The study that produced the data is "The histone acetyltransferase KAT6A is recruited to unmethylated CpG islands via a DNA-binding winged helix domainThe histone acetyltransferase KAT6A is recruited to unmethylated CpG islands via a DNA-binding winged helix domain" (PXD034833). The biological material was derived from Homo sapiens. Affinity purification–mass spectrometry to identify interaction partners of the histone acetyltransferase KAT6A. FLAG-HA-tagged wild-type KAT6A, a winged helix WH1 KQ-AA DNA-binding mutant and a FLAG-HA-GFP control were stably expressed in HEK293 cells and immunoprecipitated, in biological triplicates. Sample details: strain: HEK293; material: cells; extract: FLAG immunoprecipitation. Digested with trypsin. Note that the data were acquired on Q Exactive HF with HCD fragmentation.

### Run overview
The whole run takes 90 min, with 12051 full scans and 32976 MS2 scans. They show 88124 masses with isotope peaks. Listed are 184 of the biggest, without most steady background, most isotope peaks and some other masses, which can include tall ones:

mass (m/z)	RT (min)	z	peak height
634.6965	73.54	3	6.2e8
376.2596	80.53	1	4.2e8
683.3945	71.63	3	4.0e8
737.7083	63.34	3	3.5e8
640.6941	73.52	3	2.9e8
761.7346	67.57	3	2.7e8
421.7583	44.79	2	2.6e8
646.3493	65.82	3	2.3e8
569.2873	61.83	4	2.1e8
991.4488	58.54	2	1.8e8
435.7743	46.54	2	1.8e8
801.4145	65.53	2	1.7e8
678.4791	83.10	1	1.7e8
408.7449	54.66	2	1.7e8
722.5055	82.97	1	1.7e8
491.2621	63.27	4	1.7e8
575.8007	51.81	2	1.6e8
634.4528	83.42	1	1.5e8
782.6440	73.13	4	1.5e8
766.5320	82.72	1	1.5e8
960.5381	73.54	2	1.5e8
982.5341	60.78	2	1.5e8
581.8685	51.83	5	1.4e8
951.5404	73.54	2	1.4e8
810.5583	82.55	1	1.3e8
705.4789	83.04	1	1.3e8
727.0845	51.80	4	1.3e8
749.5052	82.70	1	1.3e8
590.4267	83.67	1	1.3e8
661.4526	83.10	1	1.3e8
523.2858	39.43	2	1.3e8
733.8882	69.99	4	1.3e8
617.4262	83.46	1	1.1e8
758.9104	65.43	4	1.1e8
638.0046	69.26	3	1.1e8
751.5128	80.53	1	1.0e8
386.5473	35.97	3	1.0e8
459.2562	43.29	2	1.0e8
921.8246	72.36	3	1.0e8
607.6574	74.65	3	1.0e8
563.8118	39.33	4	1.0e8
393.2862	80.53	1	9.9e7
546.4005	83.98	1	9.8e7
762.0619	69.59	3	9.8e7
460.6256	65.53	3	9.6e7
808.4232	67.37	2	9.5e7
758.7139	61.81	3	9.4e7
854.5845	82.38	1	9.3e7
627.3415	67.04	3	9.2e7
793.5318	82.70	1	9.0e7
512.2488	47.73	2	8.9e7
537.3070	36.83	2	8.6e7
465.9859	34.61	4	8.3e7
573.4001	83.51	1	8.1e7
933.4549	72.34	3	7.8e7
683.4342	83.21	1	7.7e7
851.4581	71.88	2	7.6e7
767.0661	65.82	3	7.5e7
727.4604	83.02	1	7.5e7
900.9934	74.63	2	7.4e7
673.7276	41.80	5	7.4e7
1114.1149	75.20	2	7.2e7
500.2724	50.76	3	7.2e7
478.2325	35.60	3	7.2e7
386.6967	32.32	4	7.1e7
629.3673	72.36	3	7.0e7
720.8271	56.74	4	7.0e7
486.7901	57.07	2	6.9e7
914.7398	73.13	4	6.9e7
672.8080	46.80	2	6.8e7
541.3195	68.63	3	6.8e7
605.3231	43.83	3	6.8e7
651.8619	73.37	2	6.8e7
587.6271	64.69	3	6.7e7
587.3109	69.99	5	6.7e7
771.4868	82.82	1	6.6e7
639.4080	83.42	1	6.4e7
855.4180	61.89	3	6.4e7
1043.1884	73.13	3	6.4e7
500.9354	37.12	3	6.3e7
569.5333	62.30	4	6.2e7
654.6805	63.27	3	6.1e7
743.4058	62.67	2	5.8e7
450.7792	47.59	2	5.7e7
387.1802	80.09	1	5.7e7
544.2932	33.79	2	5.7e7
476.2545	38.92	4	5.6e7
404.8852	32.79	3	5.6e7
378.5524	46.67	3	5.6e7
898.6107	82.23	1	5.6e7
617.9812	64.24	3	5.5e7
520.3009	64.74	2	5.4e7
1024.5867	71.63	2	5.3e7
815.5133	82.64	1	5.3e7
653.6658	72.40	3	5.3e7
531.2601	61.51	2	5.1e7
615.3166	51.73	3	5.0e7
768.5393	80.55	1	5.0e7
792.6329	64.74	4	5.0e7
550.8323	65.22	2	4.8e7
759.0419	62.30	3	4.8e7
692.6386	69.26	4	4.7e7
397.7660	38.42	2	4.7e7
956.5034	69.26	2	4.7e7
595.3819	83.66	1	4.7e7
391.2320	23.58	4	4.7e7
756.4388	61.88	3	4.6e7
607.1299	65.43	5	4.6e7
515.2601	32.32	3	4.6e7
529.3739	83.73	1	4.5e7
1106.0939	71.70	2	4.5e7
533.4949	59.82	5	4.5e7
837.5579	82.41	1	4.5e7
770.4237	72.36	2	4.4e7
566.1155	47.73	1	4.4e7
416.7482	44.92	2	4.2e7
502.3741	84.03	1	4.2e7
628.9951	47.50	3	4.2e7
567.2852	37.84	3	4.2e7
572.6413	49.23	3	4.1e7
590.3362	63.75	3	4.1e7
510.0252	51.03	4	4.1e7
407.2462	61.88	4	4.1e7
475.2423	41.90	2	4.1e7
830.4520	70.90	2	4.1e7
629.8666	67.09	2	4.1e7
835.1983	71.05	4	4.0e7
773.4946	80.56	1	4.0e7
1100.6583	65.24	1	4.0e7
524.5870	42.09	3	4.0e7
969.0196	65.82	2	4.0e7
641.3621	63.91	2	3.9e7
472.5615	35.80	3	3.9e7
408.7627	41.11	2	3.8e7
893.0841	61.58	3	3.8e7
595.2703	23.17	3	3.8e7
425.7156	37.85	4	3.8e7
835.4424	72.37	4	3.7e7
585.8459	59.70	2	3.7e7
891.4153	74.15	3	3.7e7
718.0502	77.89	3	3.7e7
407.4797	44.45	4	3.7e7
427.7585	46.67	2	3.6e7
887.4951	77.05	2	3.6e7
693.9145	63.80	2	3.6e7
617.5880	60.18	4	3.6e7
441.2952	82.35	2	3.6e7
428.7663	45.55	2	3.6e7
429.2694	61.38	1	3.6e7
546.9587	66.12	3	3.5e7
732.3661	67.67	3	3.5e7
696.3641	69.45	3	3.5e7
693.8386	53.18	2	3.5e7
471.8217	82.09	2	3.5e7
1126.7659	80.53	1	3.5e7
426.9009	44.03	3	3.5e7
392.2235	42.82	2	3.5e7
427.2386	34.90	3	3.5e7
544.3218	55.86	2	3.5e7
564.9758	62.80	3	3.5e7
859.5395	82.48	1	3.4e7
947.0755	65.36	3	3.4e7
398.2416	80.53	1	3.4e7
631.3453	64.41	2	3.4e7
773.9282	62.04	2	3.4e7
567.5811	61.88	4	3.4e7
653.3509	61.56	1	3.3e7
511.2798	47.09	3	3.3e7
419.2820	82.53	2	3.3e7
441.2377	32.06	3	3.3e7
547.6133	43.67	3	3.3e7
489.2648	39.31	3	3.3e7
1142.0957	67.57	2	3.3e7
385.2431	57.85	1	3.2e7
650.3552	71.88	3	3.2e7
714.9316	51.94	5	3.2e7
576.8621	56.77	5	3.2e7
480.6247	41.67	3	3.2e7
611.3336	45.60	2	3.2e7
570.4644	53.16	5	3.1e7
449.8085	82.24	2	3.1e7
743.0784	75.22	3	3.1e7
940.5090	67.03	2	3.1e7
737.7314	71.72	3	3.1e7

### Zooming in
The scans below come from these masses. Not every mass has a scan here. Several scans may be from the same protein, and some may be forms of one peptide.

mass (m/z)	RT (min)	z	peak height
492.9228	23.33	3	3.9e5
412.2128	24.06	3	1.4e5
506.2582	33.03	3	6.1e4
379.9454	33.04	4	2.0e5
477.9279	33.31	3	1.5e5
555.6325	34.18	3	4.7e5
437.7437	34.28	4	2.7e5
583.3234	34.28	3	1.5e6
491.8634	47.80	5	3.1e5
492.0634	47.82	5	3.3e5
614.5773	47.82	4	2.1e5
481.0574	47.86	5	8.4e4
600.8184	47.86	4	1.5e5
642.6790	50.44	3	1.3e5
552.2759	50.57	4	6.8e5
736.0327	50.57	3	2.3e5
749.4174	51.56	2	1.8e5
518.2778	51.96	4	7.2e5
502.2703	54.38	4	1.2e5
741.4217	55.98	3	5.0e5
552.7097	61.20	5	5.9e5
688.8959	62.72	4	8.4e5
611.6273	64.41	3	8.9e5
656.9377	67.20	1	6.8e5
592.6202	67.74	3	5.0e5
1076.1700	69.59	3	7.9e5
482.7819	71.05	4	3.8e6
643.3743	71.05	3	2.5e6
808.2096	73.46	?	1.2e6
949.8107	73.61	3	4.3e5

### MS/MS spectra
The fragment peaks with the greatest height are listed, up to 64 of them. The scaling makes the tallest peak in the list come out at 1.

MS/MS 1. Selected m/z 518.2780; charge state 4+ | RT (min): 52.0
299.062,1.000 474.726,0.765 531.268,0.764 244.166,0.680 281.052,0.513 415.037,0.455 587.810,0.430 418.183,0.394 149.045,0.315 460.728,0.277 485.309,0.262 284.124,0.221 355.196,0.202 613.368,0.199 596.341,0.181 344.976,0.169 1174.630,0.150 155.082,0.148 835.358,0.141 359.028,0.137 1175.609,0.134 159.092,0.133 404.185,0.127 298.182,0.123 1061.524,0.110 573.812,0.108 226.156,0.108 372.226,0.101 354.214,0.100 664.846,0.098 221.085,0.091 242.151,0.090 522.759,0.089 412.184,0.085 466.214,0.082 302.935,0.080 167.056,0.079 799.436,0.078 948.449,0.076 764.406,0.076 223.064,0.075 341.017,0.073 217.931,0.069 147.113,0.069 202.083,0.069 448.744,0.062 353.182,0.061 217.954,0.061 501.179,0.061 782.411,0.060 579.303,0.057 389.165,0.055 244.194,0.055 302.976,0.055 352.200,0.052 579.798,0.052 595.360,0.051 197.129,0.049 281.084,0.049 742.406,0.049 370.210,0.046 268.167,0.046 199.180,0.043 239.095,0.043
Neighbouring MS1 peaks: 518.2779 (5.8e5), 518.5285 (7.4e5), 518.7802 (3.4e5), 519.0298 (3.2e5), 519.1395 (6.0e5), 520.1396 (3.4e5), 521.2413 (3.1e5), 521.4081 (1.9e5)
Ranking:
  GNGHFQGHLLLPGEQIQPK	99%
Protein: MAX gene-associated protein (MGA, Q8IWI9)
Annotation: 147.113 -> y1; 155.082 -> PG internal; 226.156 -> y2-H2O; 242.151 -> QI internal; 244.166 -> y2; 268.167 -> LPG internal; 284.124 -> PGE internal; 354.214 -> y3-H2O; 355.196 -> y3-NH3; 370.210 -> QIQ internal; 372.226 -> y3; 412.184 -> PGEQ internal; 418.183 -> b8++; 448.744 -> y8++; 466.214 -> b9-NH3++; 474.726 -> b9++; 485.309 -> y4; 522.759 -> b10-NH3++; 531.268 -> b10++; 579.303 -> b11-NH3++; 587.810 -> b11++; 596.341 -> y5-NH3; 613.368 -> y5; 664.846 -> b13++; 742.406 -> y6; 782.411 -> y7-NH3; 799.436 -> y7; 835.358 -> b8; 948.449 -> b9; 1061.524 -> b10; 1174.630 -> b11

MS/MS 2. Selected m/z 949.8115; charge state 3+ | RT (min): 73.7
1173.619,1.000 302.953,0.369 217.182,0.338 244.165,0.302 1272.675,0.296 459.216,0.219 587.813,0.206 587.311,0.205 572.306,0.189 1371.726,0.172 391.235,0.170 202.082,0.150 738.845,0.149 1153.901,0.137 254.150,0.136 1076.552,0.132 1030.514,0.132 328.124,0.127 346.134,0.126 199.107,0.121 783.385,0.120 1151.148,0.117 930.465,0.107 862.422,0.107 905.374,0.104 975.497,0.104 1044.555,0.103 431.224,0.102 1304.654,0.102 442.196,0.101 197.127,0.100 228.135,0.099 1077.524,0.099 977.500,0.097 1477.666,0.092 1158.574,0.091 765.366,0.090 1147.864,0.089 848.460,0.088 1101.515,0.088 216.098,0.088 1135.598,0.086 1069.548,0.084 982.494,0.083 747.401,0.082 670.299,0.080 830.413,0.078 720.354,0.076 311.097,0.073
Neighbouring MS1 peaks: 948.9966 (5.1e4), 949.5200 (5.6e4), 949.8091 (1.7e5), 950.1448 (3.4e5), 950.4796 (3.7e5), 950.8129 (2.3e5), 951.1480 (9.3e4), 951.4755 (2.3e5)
Ranking:
  NSSGIISENQANNFVVPTLDENIFPK	99%
Protein: MAX gene-associated protein (MGA, Q8IWI9)
Annotation: 197.127 -> VP internal; 199.107 -> PT internal; 202.082 -> b2; 228.135 -> NI internal; 244.165 -> y2; 328.124 -> b4-H2O; 346.134 -> b4; 391.235 -> y3; 431.224 -> a5; 442.196 -> b5-NH3; 459.216 -> b5; 572.306 -> b6; 587.311 -> y10++; 587.813 -> y10++ isotope; 670.299 -> PTLDEN internal; 747.401 -> y6; 862.422 -> y7; 975.497 -> y8; 1030.514 -> y18++; 1076.552 -> y9; 1101.515 -> b11; 1173.619 -> y10; 1272.675 -> y11; 1371.726 -> y12

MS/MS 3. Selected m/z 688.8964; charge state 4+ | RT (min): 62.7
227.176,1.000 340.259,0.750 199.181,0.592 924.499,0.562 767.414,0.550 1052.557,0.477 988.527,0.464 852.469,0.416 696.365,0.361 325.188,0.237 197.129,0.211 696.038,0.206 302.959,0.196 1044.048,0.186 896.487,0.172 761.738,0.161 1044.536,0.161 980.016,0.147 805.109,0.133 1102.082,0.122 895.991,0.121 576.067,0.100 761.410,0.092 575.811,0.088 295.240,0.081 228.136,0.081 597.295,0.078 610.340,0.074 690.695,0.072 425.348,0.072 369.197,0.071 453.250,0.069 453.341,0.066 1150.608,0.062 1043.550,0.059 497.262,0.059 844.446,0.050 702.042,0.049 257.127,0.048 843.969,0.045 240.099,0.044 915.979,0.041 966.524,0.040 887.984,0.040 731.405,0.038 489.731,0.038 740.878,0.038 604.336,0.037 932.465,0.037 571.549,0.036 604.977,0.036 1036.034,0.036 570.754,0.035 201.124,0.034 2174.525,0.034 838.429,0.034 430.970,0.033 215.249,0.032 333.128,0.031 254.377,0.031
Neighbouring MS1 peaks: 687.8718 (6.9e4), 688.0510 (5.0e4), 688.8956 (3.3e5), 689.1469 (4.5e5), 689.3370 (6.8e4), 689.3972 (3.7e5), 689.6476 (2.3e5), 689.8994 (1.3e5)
Ranking:
  LLLIPVQQGSPTLRPVSNTQLQGHR	99%
Protein: MAX gene-associated protein (MGA, Q8IWI9)
Annotation: 197.129 -> PV internal; 199.181 -> a2; 227.176 -> b2; 228.136 -> VQ internal; 257.127 -> QQ internal; 325.188 -> PVQ internal; 340.259 -> b3; 369.197 -> y3; 425.348 -> a4; 453.250 -> PVQQ internal; 453.341 -> b4; 497.262 -> y4; 610.340 -> y5; 702.042 -> y19+++; 767.414 -> y21+++; 805.109 -> y22+++; 843.969 -> y15-NH3++; 852.469 -> y15++; 895.991 -> y16++; 896.487 -> y16++ isotope; 915.979 -> y17-NH3++; 924.499 -> y17++; 980.016 -> y18-NH3++; 988.527 -> y18++; 1043.550 -> y19-H2O++; 1044.048 -> y19-NH3++; 1052.557 -> y19++; 1102.082 -> y20++; 1150.608 -> y21++

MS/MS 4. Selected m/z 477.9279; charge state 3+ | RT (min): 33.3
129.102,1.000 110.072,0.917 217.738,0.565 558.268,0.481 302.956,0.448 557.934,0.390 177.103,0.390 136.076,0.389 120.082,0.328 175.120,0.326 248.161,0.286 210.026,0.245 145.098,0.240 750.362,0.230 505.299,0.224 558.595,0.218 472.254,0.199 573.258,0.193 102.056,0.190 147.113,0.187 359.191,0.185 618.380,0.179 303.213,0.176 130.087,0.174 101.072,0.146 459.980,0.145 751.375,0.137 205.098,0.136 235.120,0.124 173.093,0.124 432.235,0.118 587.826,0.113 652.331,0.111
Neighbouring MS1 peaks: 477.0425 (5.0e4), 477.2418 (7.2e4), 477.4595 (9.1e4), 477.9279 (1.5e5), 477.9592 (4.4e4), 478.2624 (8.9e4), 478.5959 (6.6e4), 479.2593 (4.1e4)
Ranking:
  KEADEQLIKETK	99%
Protein: MAX gene-associated protein (MGA, Q8IWI9)
Annotation: 101.072 -> imm(Q); 102.056 -> imm(E); 129.102 -> y1-H2O; 130.087 -> y1-NH3; 147.113 -> y1; 248.161 -> y2; 359.191 -> y3-H2O; 472.254 -> precursor-NH3+++; 505.299 -> y4; 573.258 -> b5; 587.826 -> y10++; 618.380 -> y5; 652.331 -> y11++

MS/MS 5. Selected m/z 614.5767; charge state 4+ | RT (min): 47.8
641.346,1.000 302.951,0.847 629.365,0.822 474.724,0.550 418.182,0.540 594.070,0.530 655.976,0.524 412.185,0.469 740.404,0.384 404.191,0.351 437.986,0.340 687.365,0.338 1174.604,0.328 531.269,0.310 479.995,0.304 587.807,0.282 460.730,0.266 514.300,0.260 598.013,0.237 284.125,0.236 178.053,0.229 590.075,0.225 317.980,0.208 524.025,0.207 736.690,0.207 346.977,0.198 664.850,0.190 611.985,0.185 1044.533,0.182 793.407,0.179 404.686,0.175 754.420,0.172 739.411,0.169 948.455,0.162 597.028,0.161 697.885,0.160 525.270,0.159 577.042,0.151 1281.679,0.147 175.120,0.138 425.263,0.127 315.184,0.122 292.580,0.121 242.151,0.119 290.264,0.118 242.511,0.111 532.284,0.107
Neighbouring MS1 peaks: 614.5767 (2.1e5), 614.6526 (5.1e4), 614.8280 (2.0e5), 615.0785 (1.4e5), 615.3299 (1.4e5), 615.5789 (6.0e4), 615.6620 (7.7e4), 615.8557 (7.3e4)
Compared with scan 1, the neutral mass is about 385.19 Da heavier. Shared peaks include scan 1's b8++, b9, b9++, b10++, b11++ and b13++. Moved by the same mass, divided by the ion's charge: scan 1's y2 to 629.365 (y5 here), y8++ to 641.346 (y11++ here).
Ranking:
  GNGHFQGHLLLPGEQIQPKQEK	90%
Protein: MAX gene-associated protein (MGA, Q8IWI9)
Annotation: 242.151 -> QI internal; 284.125 -> PGE internal; 315.184 -> y5++; 412.185 -> PGEQ internal; 418.182 -> b8++; 474.724 -> b9++; 514.300 -> y4-H2O; 525.270 -> PGEQI internal; 531.269 -> b10++; 587.807 -> b11++; 629.365 -> y5; 641.346 -> y11++; 664.850 -> b13++; 697.885 -> y12++; 739.411 -> y6-H2O; 740.404 -> y6-NH3; 754.420 -> y13++; 793.407 -> b15++; 948.455 -> b9; 1174.604 -> b11; 1281.679 -> y11

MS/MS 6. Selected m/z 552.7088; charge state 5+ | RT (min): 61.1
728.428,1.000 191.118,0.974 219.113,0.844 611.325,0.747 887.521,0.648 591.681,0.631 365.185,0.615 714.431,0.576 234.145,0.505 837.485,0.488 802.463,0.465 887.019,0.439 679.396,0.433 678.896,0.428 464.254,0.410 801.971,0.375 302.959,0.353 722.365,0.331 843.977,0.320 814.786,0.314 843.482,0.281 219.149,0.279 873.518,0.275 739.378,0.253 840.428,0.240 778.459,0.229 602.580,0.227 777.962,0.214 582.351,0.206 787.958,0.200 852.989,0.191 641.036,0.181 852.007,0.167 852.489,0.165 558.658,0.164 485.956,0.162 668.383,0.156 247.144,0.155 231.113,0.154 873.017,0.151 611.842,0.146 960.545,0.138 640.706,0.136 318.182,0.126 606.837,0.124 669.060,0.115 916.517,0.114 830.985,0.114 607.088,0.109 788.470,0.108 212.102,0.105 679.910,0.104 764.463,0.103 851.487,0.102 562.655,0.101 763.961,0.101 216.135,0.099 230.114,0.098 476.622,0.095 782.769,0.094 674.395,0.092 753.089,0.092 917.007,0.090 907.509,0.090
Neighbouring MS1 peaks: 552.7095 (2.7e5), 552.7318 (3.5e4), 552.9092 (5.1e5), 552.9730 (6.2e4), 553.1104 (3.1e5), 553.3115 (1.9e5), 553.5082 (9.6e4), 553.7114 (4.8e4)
Ranking:
  AFVPAKRPIAARPSPGGVFTQFVMSK	90%
Protein: MAX gene-associated protein (MGA, Q8IWI9)
Annotation: 191.118 -> a2; 212.102 -> PGG internal; 216.135 -> y2-H2O; 219.113 -> b2; 219.149 -> FV-CO internal; 230.114 -> TQ internal; 234.145 -> y2; 247.144 -> FV internal; 318.182 -> b3; 365.185 -> y3; 464.254 -> y4; 558.658 -> b17+++; 591.681 -> b18+++; 611.325 -> y5; 640.706 -> b19+++; 641.036 -> b19+++ isotope; 679.910 -> b13-NH3++; 739.378 -> y6; 814.786 -> y23+++; 837.485 -> b17++; 840.428 -> y7; 887.019 -> b18++; 887.521 -> b18++ isotope; 960.545 -> b19++

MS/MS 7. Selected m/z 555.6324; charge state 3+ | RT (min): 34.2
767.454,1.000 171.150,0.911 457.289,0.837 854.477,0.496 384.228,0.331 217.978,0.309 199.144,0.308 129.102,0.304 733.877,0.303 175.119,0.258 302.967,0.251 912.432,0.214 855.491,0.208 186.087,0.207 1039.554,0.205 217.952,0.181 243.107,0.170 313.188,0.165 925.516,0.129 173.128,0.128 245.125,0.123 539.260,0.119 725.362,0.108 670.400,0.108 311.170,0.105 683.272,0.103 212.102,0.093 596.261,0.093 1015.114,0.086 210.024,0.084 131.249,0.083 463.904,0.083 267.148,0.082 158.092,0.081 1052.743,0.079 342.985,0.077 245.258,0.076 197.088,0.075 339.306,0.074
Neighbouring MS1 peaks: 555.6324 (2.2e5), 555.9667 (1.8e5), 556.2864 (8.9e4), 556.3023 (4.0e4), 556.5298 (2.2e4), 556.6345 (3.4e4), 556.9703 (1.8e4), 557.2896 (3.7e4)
Ranking:
  VVNANQNASPNVPGKR	99%
Protein: MAX gene-associated protein (MGA, Q8IWI9)
Annotation: 158.092 -> y1-NH3; 171.150 -> a2; 175.119 -> y1; 186.087 -> NA internal; 199.144 -> b2; 212.102 -> PN internal; 243.107 -> NQ internal; 311.170 -> PNV internal; 313.188 -> b3; 384.228 -> b4; 457.289 -> y4; 670.400 -> y6; 725.362 -> y14-NH3++; 733.877 -> y14++; 767.454 -> y7; 854.477 -> y8; 925.516 -> y9; 1039.554 -> y10

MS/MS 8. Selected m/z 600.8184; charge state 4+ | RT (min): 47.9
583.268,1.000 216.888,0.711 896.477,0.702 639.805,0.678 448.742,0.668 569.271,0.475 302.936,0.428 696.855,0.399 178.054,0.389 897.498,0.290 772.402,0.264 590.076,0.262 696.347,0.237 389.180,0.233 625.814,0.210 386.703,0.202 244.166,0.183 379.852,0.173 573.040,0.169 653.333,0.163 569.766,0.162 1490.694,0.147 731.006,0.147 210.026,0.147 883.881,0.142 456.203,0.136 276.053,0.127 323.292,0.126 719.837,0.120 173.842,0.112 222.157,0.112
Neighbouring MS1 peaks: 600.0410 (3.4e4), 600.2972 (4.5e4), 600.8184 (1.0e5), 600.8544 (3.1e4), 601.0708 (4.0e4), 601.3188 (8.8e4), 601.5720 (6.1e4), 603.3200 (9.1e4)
Compared with scan 1, this peptide measures about 330.16 Da heavier. The peaks in common include scan 1's y2 and y8++. Moved by the same mass, divided by the ion's charge: scan 1's b8++ to 583.268 (b11++ here), b9++ to 639.805 (b12++ here), b10++ to 696.347 (b13++ here).
Ranking:
  SSRGNGHFQGHLLLPGEQIQPK	60%
  none of these	40%
Protein: MAX gene-associated protein (MGA, Q8IWI9), if the peptide is right
Annotation: 244.166 -> y2; 389.180 -> b11+++; 448.742 -> y8++; 583.268 -> b11++; 639.805 -> b12++; 696.347 -> b13++; 896.477 -> y8

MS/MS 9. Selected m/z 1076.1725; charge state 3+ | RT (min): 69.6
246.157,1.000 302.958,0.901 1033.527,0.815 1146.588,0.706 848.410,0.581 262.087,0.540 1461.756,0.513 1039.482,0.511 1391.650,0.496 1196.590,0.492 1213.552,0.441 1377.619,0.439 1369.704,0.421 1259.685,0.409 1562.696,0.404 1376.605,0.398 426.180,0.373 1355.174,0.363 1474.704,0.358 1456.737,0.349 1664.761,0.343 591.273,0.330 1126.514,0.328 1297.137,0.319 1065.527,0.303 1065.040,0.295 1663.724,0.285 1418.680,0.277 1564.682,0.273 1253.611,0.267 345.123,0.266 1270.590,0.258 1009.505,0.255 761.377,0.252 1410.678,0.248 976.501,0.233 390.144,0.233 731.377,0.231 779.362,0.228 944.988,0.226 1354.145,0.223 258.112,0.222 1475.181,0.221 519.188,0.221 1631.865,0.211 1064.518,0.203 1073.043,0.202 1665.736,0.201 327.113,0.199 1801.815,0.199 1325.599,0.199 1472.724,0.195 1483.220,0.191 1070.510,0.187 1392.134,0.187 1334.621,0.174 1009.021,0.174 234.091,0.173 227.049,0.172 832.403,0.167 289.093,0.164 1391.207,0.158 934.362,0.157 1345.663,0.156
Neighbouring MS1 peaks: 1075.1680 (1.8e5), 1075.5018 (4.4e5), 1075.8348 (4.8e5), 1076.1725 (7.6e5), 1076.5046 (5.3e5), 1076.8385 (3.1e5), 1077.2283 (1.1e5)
Ranking:
  TC(cam)QENSDVFQQEQGISDLLGKSGITEDAR at M+1	99%
Protein: MAX gene-associated protein (MGA, Q8IWI9)
Annotation: 234.091 -> a2; 246.157 -> y2; 262.087 -> b2; 390.144 -> b3; 519.188 -> b4; 591.273 -> y5; 731.377 -> y14++; 761.377 -> y7; 848.410 -> y8; 934.362 -> b8; 944.988 -> y18++; 976.501 -> y9; 1009.021 -> y19++; 1033.527 -> y10; 1064.518 -> y20-NH3++; 1073.043 -> y20++; 1146.588 -> y21++; 1253.611 -> y23++; 1259.685 -> y12; 1297.137 -> y24++; 1345.663 -> y25-NH3++; 1354.145 -> y25++; 1418.680 -> y26++; 1461.756 -> y14; 1631.865 -> y16

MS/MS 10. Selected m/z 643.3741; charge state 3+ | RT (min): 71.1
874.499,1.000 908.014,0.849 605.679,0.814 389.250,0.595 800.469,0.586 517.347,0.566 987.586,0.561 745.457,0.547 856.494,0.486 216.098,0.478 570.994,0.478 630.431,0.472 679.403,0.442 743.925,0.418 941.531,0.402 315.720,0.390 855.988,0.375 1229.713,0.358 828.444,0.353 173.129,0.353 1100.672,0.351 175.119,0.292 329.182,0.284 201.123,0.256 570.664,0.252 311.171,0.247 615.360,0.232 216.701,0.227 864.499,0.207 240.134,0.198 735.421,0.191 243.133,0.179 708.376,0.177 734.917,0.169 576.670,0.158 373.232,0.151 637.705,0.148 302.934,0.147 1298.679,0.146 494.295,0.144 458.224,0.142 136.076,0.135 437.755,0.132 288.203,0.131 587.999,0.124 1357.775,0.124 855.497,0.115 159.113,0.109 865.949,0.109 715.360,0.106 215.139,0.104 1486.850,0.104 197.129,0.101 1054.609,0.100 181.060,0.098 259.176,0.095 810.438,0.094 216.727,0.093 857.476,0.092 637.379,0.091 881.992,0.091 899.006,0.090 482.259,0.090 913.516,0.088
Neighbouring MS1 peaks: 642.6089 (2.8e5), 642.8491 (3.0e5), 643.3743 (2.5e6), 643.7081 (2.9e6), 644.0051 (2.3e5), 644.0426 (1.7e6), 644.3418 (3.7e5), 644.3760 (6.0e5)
Ranking:
  ISQLEKELIEDLKTLR	99%
Protein: MAX gene-associated protein (MGA, Q8IWI9)
Annotation: 173.129 -> a2; 175.119 -> y1; 197.129 -> TL-H2O internal; 201.123 -> b2; 215.139 -> TL internal; 216.098 -> SQ internal; 243.133 -> LE internal; 259.176 -> y4++; 288.203 -> y2; 311.171 -> b3-H2O; 315.720 -> y5++; 329.182 -> b3; 373.232 -> y6++; 389.250 -> y3; 437.755 -> y7++; 458.224 -> SQLE internal; 494.295 -> y8++; 517.347 -> y4; 576.670 -> y14+++; 605.679 -> y15+++; 615.360 -> y10++; 630.431 -> y5; 637.705 -> precursor-NH3+++; 679.403 -> y11++; 734.917 -> y12-H2O++; 735.421 -> y12-NH3++; 743.925 -> y12++; 745.457 -> y6; 800.469 -> y13++; 810.438 -> b7-H2O; 828.444 -> b7; 855.497 -> y14-H2O++; 855.988 -> y14-NH3++; 856.494 -> y7-H2O; 857.476 -> y7-NH3; 864.499 -> y14++; 874.499 -> y7; 899.006 -> y15-H2O++; 908.014 -> y15++; 941.531 -> b8; 987.586 -> y8; 1054.609 -> b9; 1100.672 -> y9; 1229.713 -> y10; 1298.679 -> b11; 1486.850 -> y12

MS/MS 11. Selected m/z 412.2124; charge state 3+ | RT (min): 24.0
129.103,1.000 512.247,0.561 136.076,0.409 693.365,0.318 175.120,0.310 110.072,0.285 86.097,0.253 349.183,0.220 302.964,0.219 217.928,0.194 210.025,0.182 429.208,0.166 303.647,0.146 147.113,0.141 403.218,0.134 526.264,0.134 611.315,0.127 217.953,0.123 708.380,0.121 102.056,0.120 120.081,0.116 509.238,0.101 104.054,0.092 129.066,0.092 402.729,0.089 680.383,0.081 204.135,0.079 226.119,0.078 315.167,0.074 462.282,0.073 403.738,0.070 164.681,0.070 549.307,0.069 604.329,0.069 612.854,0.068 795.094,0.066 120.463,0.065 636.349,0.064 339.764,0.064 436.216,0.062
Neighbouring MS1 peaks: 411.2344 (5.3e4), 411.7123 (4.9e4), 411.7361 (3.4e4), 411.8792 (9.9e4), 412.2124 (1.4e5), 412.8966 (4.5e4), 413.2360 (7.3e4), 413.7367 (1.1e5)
Ranking:
  GEKNPPVYSSR at M+1	99%
Protein: MAX gene-associated protein (MGA, Q8IWI9)
Annotation: 102.056 -> imm(E); 136.076 -> imm(Y); 175.120 -> y1; 303.647 -> b6-NH3++; 315.167 -> b3; 349.183 -> y3; 403.218 -> y7++; 429.208 -> b4; 509.238 -> b5-NH3; 512.247 -> y4; 526.264 -> b5; 611.315 -> y5

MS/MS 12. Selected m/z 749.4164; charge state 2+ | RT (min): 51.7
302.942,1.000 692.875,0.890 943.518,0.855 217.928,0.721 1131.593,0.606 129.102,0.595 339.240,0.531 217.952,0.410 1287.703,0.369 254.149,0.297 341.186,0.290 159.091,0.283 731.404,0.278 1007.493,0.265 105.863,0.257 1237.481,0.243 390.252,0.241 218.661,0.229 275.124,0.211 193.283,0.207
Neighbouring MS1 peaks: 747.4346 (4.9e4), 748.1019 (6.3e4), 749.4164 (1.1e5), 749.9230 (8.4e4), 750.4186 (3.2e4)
Ranking:
  IPGVSTPQTLAGTQK	90%
Protein: MAX gene-associated protein (MGA, Q8IWI9)
Annotation: 129.102 -> y1-H2O; 254.149 -> PGV internal; 692.875 -> y14++; 943.518 -> y9; 1131.593 -> y11; 1287.703 -> y13

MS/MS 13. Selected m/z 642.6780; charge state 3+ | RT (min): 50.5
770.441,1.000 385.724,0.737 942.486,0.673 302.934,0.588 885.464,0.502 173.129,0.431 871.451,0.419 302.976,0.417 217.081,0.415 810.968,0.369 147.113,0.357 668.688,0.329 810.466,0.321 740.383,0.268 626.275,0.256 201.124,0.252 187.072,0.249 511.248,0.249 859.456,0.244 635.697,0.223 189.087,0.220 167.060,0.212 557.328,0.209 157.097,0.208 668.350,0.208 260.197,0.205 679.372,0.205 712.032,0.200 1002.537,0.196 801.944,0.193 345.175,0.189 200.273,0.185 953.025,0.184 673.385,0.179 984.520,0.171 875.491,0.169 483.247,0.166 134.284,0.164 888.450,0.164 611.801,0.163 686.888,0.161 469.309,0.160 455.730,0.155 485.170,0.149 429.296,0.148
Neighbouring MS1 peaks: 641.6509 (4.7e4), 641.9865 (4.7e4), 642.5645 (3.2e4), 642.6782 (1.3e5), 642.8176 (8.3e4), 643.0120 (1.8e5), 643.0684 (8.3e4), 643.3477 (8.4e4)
Ranking:
  KVLQSEGEAVDPEANVIK	90%
Protein: MAX gene-associated protein (MGA, Q8IWI9)
Annotation: 147.113 -> y1; 260.197 -> y2; 385.724 -> y7++; 469.309 -> b4; 511.248 -> PEANV internal; 668.350 -> b6-NH3; 673.385 -> y6; 770.441 -> y7; 871.451 -> b8; 885.464 -> y8; 942.486 -> b9; 984.520 -> y9

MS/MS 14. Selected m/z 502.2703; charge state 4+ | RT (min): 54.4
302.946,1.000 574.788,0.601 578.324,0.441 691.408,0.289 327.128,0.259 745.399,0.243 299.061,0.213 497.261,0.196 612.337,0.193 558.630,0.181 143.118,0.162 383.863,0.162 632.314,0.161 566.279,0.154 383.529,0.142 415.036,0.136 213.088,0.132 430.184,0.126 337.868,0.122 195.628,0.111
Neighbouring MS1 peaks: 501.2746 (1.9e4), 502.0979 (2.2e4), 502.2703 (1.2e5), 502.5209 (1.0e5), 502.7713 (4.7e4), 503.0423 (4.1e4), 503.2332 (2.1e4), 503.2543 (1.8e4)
Ranking:
  STVKISELPDNMLSTSRK	90%
Protein: MAX gene-associated protein (MGA, Q8IWI9)
Annotation: 195.628 -> y3++; 327.128 -> PDN internal; 383.529 -> y10+++; 383.863 -> y10+++ isotope; 566.279 -> y10-NH3++; 574.788 -> y10++; 578.324 -> y5; 691.408 -> y6; 745.399 -> b7

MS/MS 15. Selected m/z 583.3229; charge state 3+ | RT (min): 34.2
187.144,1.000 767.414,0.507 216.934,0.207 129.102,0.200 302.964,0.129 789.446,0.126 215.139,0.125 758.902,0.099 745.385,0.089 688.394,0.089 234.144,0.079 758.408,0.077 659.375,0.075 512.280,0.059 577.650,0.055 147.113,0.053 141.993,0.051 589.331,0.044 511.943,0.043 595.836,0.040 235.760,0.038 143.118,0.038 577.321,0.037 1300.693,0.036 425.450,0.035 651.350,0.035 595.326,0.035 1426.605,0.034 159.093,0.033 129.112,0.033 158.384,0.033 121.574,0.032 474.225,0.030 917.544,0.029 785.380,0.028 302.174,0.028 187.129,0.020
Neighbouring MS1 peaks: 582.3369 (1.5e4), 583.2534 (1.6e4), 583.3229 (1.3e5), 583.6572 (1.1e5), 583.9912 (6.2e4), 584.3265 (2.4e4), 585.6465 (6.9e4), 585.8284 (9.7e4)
Ranking:
  TISEKASNKTVQNLSK	99%
Protein: MAX gene-associated protein (MGA, Q8IWI9)
Annotation: 129.102 -> y1-H2O; 147.113 -> y1; 187.144 -> a2; 215.139 -> b2; 234.144 -> y2; 302.174 -> b3; 511.943 -> y14+++; 512.280 -> y14+++ isotope; 577.321 -> precursor-H2O+++; 577.650 -> precursor-NH3+++; 589.331 -> y5; 595.326 -> y11++; 659.375 -> y12++; 688.394 -> y6; 758.408 -> y14-H2O++; 758.902 -> y14-NH3++; 767.414 -> y14++; 789.446 -> y7; 917.544 -> y8

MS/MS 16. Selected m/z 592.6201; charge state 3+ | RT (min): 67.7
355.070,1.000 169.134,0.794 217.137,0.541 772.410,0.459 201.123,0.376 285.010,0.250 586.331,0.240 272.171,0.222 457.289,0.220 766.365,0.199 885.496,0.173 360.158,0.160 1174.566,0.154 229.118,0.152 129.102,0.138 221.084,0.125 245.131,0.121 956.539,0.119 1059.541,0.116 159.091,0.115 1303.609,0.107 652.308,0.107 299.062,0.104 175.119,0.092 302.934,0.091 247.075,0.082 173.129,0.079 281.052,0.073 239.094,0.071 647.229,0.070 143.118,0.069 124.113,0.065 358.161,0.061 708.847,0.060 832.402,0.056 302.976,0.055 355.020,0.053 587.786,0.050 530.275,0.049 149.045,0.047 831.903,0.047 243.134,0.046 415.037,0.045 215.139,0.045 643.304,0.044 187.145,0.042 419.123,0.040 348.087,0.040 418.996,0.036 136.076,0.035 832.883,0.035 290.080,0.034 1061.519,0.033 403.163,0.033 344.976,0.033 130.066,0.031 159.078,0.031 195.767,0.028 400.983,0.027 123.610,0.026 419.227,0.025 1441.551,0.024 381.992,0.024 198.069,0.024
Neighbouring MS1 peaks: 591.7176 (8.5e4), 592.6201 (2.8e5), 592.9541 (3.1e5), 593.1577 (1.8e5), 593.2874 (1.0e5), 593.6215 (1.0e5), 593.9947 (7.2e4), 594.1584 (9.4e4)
Ranking:
  LMDLEDCALWEGKPR	99%
Protein: MAX gene-associated protein (MGA, Q8IWI9)
Annotation: 159.091 -> imm(W); 175.119 -> y1; 201.123 -> DL-CO internal; 215.139 -> LE-CO internal; 217.137 -> a2; 229.118 -> DL internal; 243.134 -> LE internal; 245.131 -> b2; 247.075 -> MD internal; 272.171 -> y2; 290.080 -> DCA internal; 348.087 -> EDC internal; 358.161 -> DLE internal; 360.158 -> b3; 403.163 -> DCAL internal; 419.123 -> EDCA internal; 457.289 -> y4; 530.275 -> y9++; 586.331 -> y5; 587.786 -> y10++; 643.304 -> y11-H2O++; 652.308 -> y11++; 708.847 -> y12++; 766.365 -> y13++; 772.410 -> y6; 885.496 -> y7; 956.539 -> y8; 1059.541 -> y9; 1174.566 -> y10; 1303.609 -> y11

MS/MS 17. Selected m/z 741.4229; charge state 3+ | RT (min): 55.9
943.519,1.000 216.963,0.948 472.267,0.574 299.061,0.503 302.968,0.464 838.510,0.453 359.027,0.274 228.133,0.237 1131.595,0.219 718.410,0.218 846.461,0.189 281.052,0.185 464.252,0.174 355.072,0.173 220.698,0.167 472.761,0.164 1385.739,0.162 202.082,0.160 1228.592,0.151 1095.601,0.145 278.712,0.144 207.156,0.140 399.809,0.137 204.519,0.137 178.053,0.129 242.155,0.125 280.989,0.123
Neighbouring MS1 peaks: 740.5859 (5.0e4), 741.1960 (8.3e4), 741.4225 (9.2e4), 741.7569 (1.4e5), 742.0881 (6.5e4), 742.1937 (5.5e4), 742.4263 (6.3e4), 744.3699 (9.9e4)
Ranking:
  VGALQQKIPGVSTPQTLAGTQK	90%
Protein: MAX gene-associated protein (MGA, Q8IWI9)
Annotation: 228.133 -> b3; 472.267 -> y9++; 718.410 -> y7; 838.510 -> b8; 846.461 -> y8; 943.519 -> y9; 1131.595 -> y11

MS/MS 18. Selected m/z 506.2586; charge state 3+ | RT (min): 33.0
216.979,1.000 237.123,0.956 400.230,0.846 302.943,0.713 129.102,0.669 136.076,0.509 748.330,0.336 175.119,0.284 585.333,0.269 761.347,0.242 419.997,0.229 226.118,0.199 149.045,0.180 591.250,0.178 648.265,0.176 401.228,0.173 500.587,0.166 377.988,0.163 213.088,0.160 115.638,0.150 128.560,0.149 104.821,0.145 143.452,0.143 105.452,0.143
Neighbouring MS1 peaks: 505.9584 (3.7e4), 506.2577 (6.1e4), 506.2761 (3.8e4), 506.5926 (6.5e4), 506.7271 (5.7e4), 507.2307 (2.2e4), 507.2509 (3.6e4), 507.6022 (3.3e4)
Ranking:
  GFRDDGLNNKPQR	90%
Protein: MAX gene-associated protein (MGA, Q8IWI9)
Annotation: 175.119 -> y1; 400.230 -> y3; 500.587 -> precursor-NH3+++; 591.250 -> b5; 648.265 -> b6; 761.347 -> b7

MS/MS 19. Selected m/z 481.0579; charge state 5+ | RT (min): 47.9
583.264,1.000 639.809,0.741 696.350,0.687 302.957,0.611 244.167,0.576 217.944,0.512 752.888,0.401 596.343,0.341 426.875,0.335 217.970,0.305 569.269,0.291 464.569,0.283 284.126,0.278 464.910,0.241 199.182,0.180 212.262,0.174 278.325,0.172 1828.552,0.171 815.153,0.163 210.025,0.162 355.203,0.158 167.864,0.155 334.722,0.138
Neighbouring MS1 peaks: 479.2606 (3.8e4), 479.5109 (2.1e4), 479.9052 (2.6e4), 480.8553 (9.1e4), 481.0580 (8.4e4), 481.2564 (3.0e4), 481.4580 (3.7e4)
Ranking:
  SSRGNGHFQGHLLLPGEQIQPK at M+1	60%
  none of these	40%
Protein: MAX gene-associated protein (MGA, Q8IWI9), if the peptide is right
Annotation: 244.167 -> y2; 284.126 -> PGE internal; 355.203 -> y3-NH3; 426.875 -> b12+++; 464.569 -> b13+++; 583.264 -> b11++; 596.343 -> y5-NH3; 639.809 -> b12++; 696.350 -> b13++; 752.888 -> b14++

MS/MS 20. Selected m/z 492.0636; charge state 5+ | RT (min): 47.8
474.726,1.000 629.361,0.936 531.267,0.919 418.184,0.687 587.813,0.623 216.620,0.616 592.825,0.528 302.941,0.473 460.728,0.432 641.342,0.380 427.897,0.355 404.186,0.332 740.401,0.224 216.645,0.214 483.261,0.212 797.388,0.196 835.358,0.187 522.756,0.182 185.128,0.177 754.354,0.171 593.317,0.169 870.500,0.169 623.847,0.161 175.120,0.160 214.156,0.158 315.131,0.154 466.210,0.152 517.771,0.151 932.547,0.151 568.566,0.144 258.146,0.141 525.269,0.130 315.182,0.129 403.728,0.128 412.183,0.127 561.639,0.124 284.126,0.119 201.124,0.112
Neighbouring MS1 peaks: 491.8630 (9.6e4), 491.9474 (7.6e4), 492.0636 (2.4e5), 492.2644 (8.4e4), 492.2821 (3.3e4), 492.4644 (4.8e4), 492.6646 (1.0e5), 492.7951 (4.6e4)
Ranking:
  GNGHFQGHLLLPGEQIQPKQEK at M+1	90%
Protein: MAX gene-associated protein (MGA, Q8IWI9)
Annotation: 258.146 -> y2-H2O; 284.126 -> PGE internal; 315.131 -> GEQ internal; 315.182 -> y5++; 412.183 -> PGEQ internal; 418.184 -> b8++; 427.897 -> y11+++; 466.210 -> b9-NH3++; 474.726 -> b9++; 522.756 -> b10-NH3++; 525.269 -> PGEQI internal; 531.267 -> b10++; 587.813 -> b11++; 592.825 -> y10++; 629.361 -> y5; 641.342 -> y11++; 740.401 -> y6-NH3; 835.358 -> b8; 870.500 -> y7

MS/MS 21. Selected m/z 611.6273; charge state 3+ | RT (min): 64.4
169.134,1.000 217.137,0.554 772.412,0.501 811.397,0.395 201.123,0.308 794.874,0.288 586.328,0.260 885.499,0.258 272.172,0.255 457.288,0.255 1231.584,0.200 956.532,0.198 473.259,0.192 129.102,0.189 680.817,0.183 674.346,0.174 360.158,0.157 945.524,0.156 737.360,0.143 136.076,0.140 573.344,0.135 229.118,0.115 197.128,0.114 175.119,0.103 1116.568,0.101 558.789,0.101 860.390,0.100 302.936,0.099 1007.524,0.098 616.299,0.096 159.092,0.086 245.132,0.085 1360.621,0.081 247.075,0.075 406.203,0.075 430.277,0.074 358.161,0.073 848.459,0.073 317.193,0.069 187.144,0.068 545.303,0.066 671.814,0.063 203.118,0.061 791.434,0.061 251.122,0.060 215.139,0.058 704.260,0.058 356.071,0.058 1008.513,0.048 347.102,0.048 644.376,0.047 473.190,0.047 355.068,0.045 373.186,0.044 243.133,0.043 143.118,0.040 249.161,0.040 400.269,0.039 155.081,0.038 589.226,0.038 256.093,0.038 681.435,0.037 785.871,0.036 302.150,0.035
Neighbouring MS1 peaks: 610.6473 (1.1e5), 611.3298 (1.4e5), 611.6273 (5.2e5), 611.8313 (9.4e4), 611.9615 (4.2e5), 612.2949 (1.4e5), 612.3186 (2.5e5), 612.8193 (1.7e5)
Compared with scan 16, the neutral mass is about 57.02 Da heavier. Shared peaks include that scan's b3, y1, y2, y4, y5, y6, y7 and y8. Moved by the same mass, divided by the ion's charge: scan 16's y9 to 1116.568, y9++ to 558.789, y10 to 1231.584, y10++ to 616.299, y11 to 1360.621.
Ranking:
  LMDLEDC(cam)ALWEGKPR	99%
Protein: MAX gene-associated protein (MGA, Q8IWI9)
Annotation: 159.092 -> imm(W); 175.119 -> y1; 201.123 -> DL-CO internal; 215.139 -> LE-CO internal; 217.137 -> a2; 229.118 -> DL internal; 243.133 -> LE internal; 245.132 -> b2; 247.075 -> MD internal; 272.172 -> y2; 347.102 -> DC(cam)A internal; 358.161 -> DLE internal; 360.158 -> b3; 400.269 -> y3; 457.288 -> y4; 473.190 -> DLED internal; 558.789 -> y9++; 586.328 -> y5; 616.299 -> y10++; 671.814 -> y11-H2O++; 680.817 -> y11++; 737.360 -> y12++; 772.412 -> y6; 785.871 -> y13-H2O++; 794.874 -> y13++; 860.390 -> y14++; 885.499 -> y7; 956.532 -> y8; 1116.568 -> y9; 1231.584 -> y10; 1360.621 -> y11

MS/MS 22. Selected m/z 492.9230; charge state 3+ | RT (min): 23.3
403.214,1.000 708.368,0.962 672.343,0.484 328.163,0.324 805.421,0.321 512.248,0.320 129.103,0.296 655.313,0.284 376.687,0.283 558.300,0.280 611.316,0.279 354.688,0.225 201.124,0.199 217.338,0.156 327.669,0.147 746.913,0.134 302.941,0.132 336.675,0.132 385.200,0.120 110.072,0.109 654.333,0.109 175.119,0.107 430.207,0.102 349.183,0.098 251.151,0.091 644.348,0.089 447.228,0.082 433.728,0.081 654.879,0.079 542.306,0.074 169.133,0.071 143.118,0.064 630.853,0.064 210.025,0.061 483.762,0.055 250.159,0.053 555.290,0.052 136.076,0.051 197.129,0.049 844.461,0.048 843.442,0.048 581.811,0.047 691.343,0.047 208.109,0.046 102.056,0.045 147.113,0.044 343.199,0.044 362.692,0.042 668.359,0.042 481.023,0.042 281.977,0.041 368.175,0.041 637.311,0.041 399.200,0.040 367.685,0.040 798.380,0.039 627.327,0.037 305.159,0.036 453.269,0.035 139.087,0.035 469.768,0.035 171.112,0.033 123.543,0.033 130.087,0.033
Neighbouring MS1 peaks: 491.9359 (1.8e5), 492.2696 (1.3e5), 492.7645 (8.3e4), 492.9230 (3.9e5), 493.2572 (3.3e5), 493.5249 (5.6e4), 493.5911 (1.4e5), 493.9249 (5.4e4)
Ranking:
  SRGEKNPPVYSSR	99%
Protein: MAX gene-associated protein (MGA, Q8IWI9)
Annotation: 102.056 -> imm(E); 136.076 -> imm(Y); 169.133 -> PV-CO internal; 175.119 -> y1; 197.129 -> PV internal; 327.669 -> b6-H2O++; 328.163 -> b6-NH3++; 336.675 -> b6++; 349.183 -> y3; 354.688 -> y6++; 376.687 -> b7-NH3++; 385.200 -> b7++; 403.214 -> y7++; 430.207 -> b4; 433.728 -> b8++; 512.248 -> y4; 558.300 -> b5; 611.316 -> y5; 644.348 -> a6; 654.333 -> b6-H2O; 655.313 -> b6-NH3; 672.343 -> b6; 691.343 -> y6-NH3; 708.368 -> y6; 805.421 -> y7

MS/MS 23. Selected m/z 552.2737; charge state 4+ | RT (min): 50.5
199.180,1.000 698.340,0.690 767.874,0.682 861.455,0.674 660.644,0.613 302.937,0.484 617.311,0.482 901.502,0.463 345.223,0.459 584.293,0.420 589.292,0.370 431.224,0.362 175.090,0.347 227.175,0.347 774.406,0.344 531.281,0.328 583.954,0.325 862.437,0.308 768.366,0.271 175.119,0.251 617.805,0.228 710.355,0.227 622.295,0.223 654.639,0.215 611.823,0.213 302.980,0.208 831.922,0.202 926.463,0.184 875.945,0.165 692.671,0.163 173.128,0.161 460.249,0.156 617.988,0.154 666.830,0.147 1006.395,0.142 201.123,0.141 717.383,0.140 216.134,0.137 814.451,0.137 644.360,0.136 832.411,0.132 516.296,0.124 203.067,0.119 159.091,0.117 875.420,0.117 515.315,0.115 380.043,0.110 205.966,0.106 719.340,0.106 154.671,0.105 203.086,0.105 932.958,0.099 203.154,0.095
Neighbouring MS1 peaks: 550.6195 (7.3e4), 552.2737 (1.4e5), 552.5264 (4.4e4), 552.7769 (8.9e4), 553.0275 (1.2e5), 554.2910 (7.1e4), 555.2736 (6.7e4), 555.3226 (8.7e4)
Ranking:
  ILDDSKDSVGDSLSGKEDLGR	99%
Protein: MAX gene-associated protein (MGA, Q8IWI9)
Annotation: 173.128 -> SL-CO internal; 175.119 -> y1; 199.180 -> a2; 201.123 -> SL internal; 203.067 -> DS internal; 216.134 -> SK internal; 227.175 -> b2; 345.223 -> y3; 431.224 -> y8++; 460.249 -> y4; 531.281 -> y10++; 583.954 -> y17+++; 584.293 -> y17+++ isotope; 589.292 -> y5; 617.311 -> y12++; 622.295 -> y18+++; 660.644 -> y19+++; 666.830 -> y13++; 698.340 -> y20+++; 710.355 -> y14++; 717.383 -> y6; 767.874 -> y15++; 774.406 -> y7; 831.922 -> y16++; 861.455 -> y8; 875.420 -> y17++; 932.958 -> y18++

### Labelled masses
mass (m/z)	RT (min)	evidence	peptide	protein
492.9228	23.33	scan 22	SRGEKNPPVYSSR	MGA
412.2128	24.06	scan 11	GEKNPPVYSSR at M+1	MGA
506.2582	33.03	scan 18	GFRDDGLNNKPQR	MGA
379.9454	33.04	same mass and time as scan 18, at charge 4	GFRDDGLNNKPQR	MGA
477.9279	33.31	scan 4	KEADEQLIKETK	MGA
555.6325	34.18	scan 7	VVNANQNASPNVPGKR	MGA
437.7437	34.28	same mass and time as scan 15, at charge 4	TISEKASNKTVQNLSK	MGA
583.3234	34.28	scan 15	TISEKASNKTVQNLSK	MGA
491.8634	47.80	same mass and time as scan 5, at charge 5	GNGHFQGHLLLPGEQIQPKQEK	MGA
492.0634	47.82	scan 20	GNGHFQGHLLLPGEQIQPKQEK at M+1	MGA
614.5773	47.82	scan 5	GNGHFQGHLLLPGEQIQPKQEK	MGA
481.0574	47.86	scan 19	SSRGNGHFQGHLLLPGEQIQPK at M+1 (uncertain)	MGA, if the peptide is right
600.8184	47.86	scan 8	SSRGNGHFQGHLLLPGEQIQPK (uncertain)	MGA, if the peptide is right
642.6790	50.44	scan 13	KVLQSEGEAVDPEANVIK	MGA
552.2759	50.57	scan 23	ILDDSKDSVGDSLSGKEDLGR	MGA
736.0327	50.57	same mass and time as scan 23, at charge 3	ILDDSKDSVGDSLSGKEDLGR	MGA
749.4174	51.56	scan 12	IPGVSTPQTLAGTQK	MGA
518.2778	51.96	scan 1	GNGHFQGHLLLPGEQIQPK	MGA
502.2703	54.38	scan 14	STVKISELPDNMLSTSRK	MGA
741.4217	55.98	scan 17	VGALQQKIPGVSTPQTLAGTQK	MGA
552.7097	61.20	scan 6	AFVPAKRPIAARPSPGGVFTQFVMSK	MGA
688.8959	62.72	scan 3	LLLIPVQQGSPTLRPVSNTQLQGHR	MGA
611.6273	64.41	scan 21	LMDLEDC(cam)ALWEGKPR	MGA
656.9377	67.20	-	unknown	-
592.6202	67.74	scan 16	LMDLEDCALWEGKPR	MGA
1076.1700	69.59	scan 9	TC(cam)QENSDVFQQEQGISDLLGKSGITEDAR at M+1	MGA
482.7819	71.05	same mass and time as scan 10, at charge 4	ISQLEKELIEDLKTLR	MGA
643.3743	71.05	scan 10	ISQLEKELIEDLKTLR	MGA
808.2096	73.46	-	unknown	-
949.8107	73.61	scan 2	NSSGIISENQANNFVVPTLDENIFPK	MGA

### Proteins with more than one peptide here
- Scans 1, 2, 3, 4, 5, 6, 7, 9, 10, 11, 12, 13, 14, 15, 16, 17, 18, 20, 21, 22 and 23: 19 peptides of MAX gene-associated protein (MGA, Q8IWI9). These scans cover residues 257-269, 479-496, 565-585, 599-614, 703-718, 941-966, 995-1009, 1382-1394, 1520-1567, 1762-1786, 1992-2009, 2088-2103, 2195-2235 and 2266-2287 of its 3065 residues. Scans 8 and 19 may belong here too.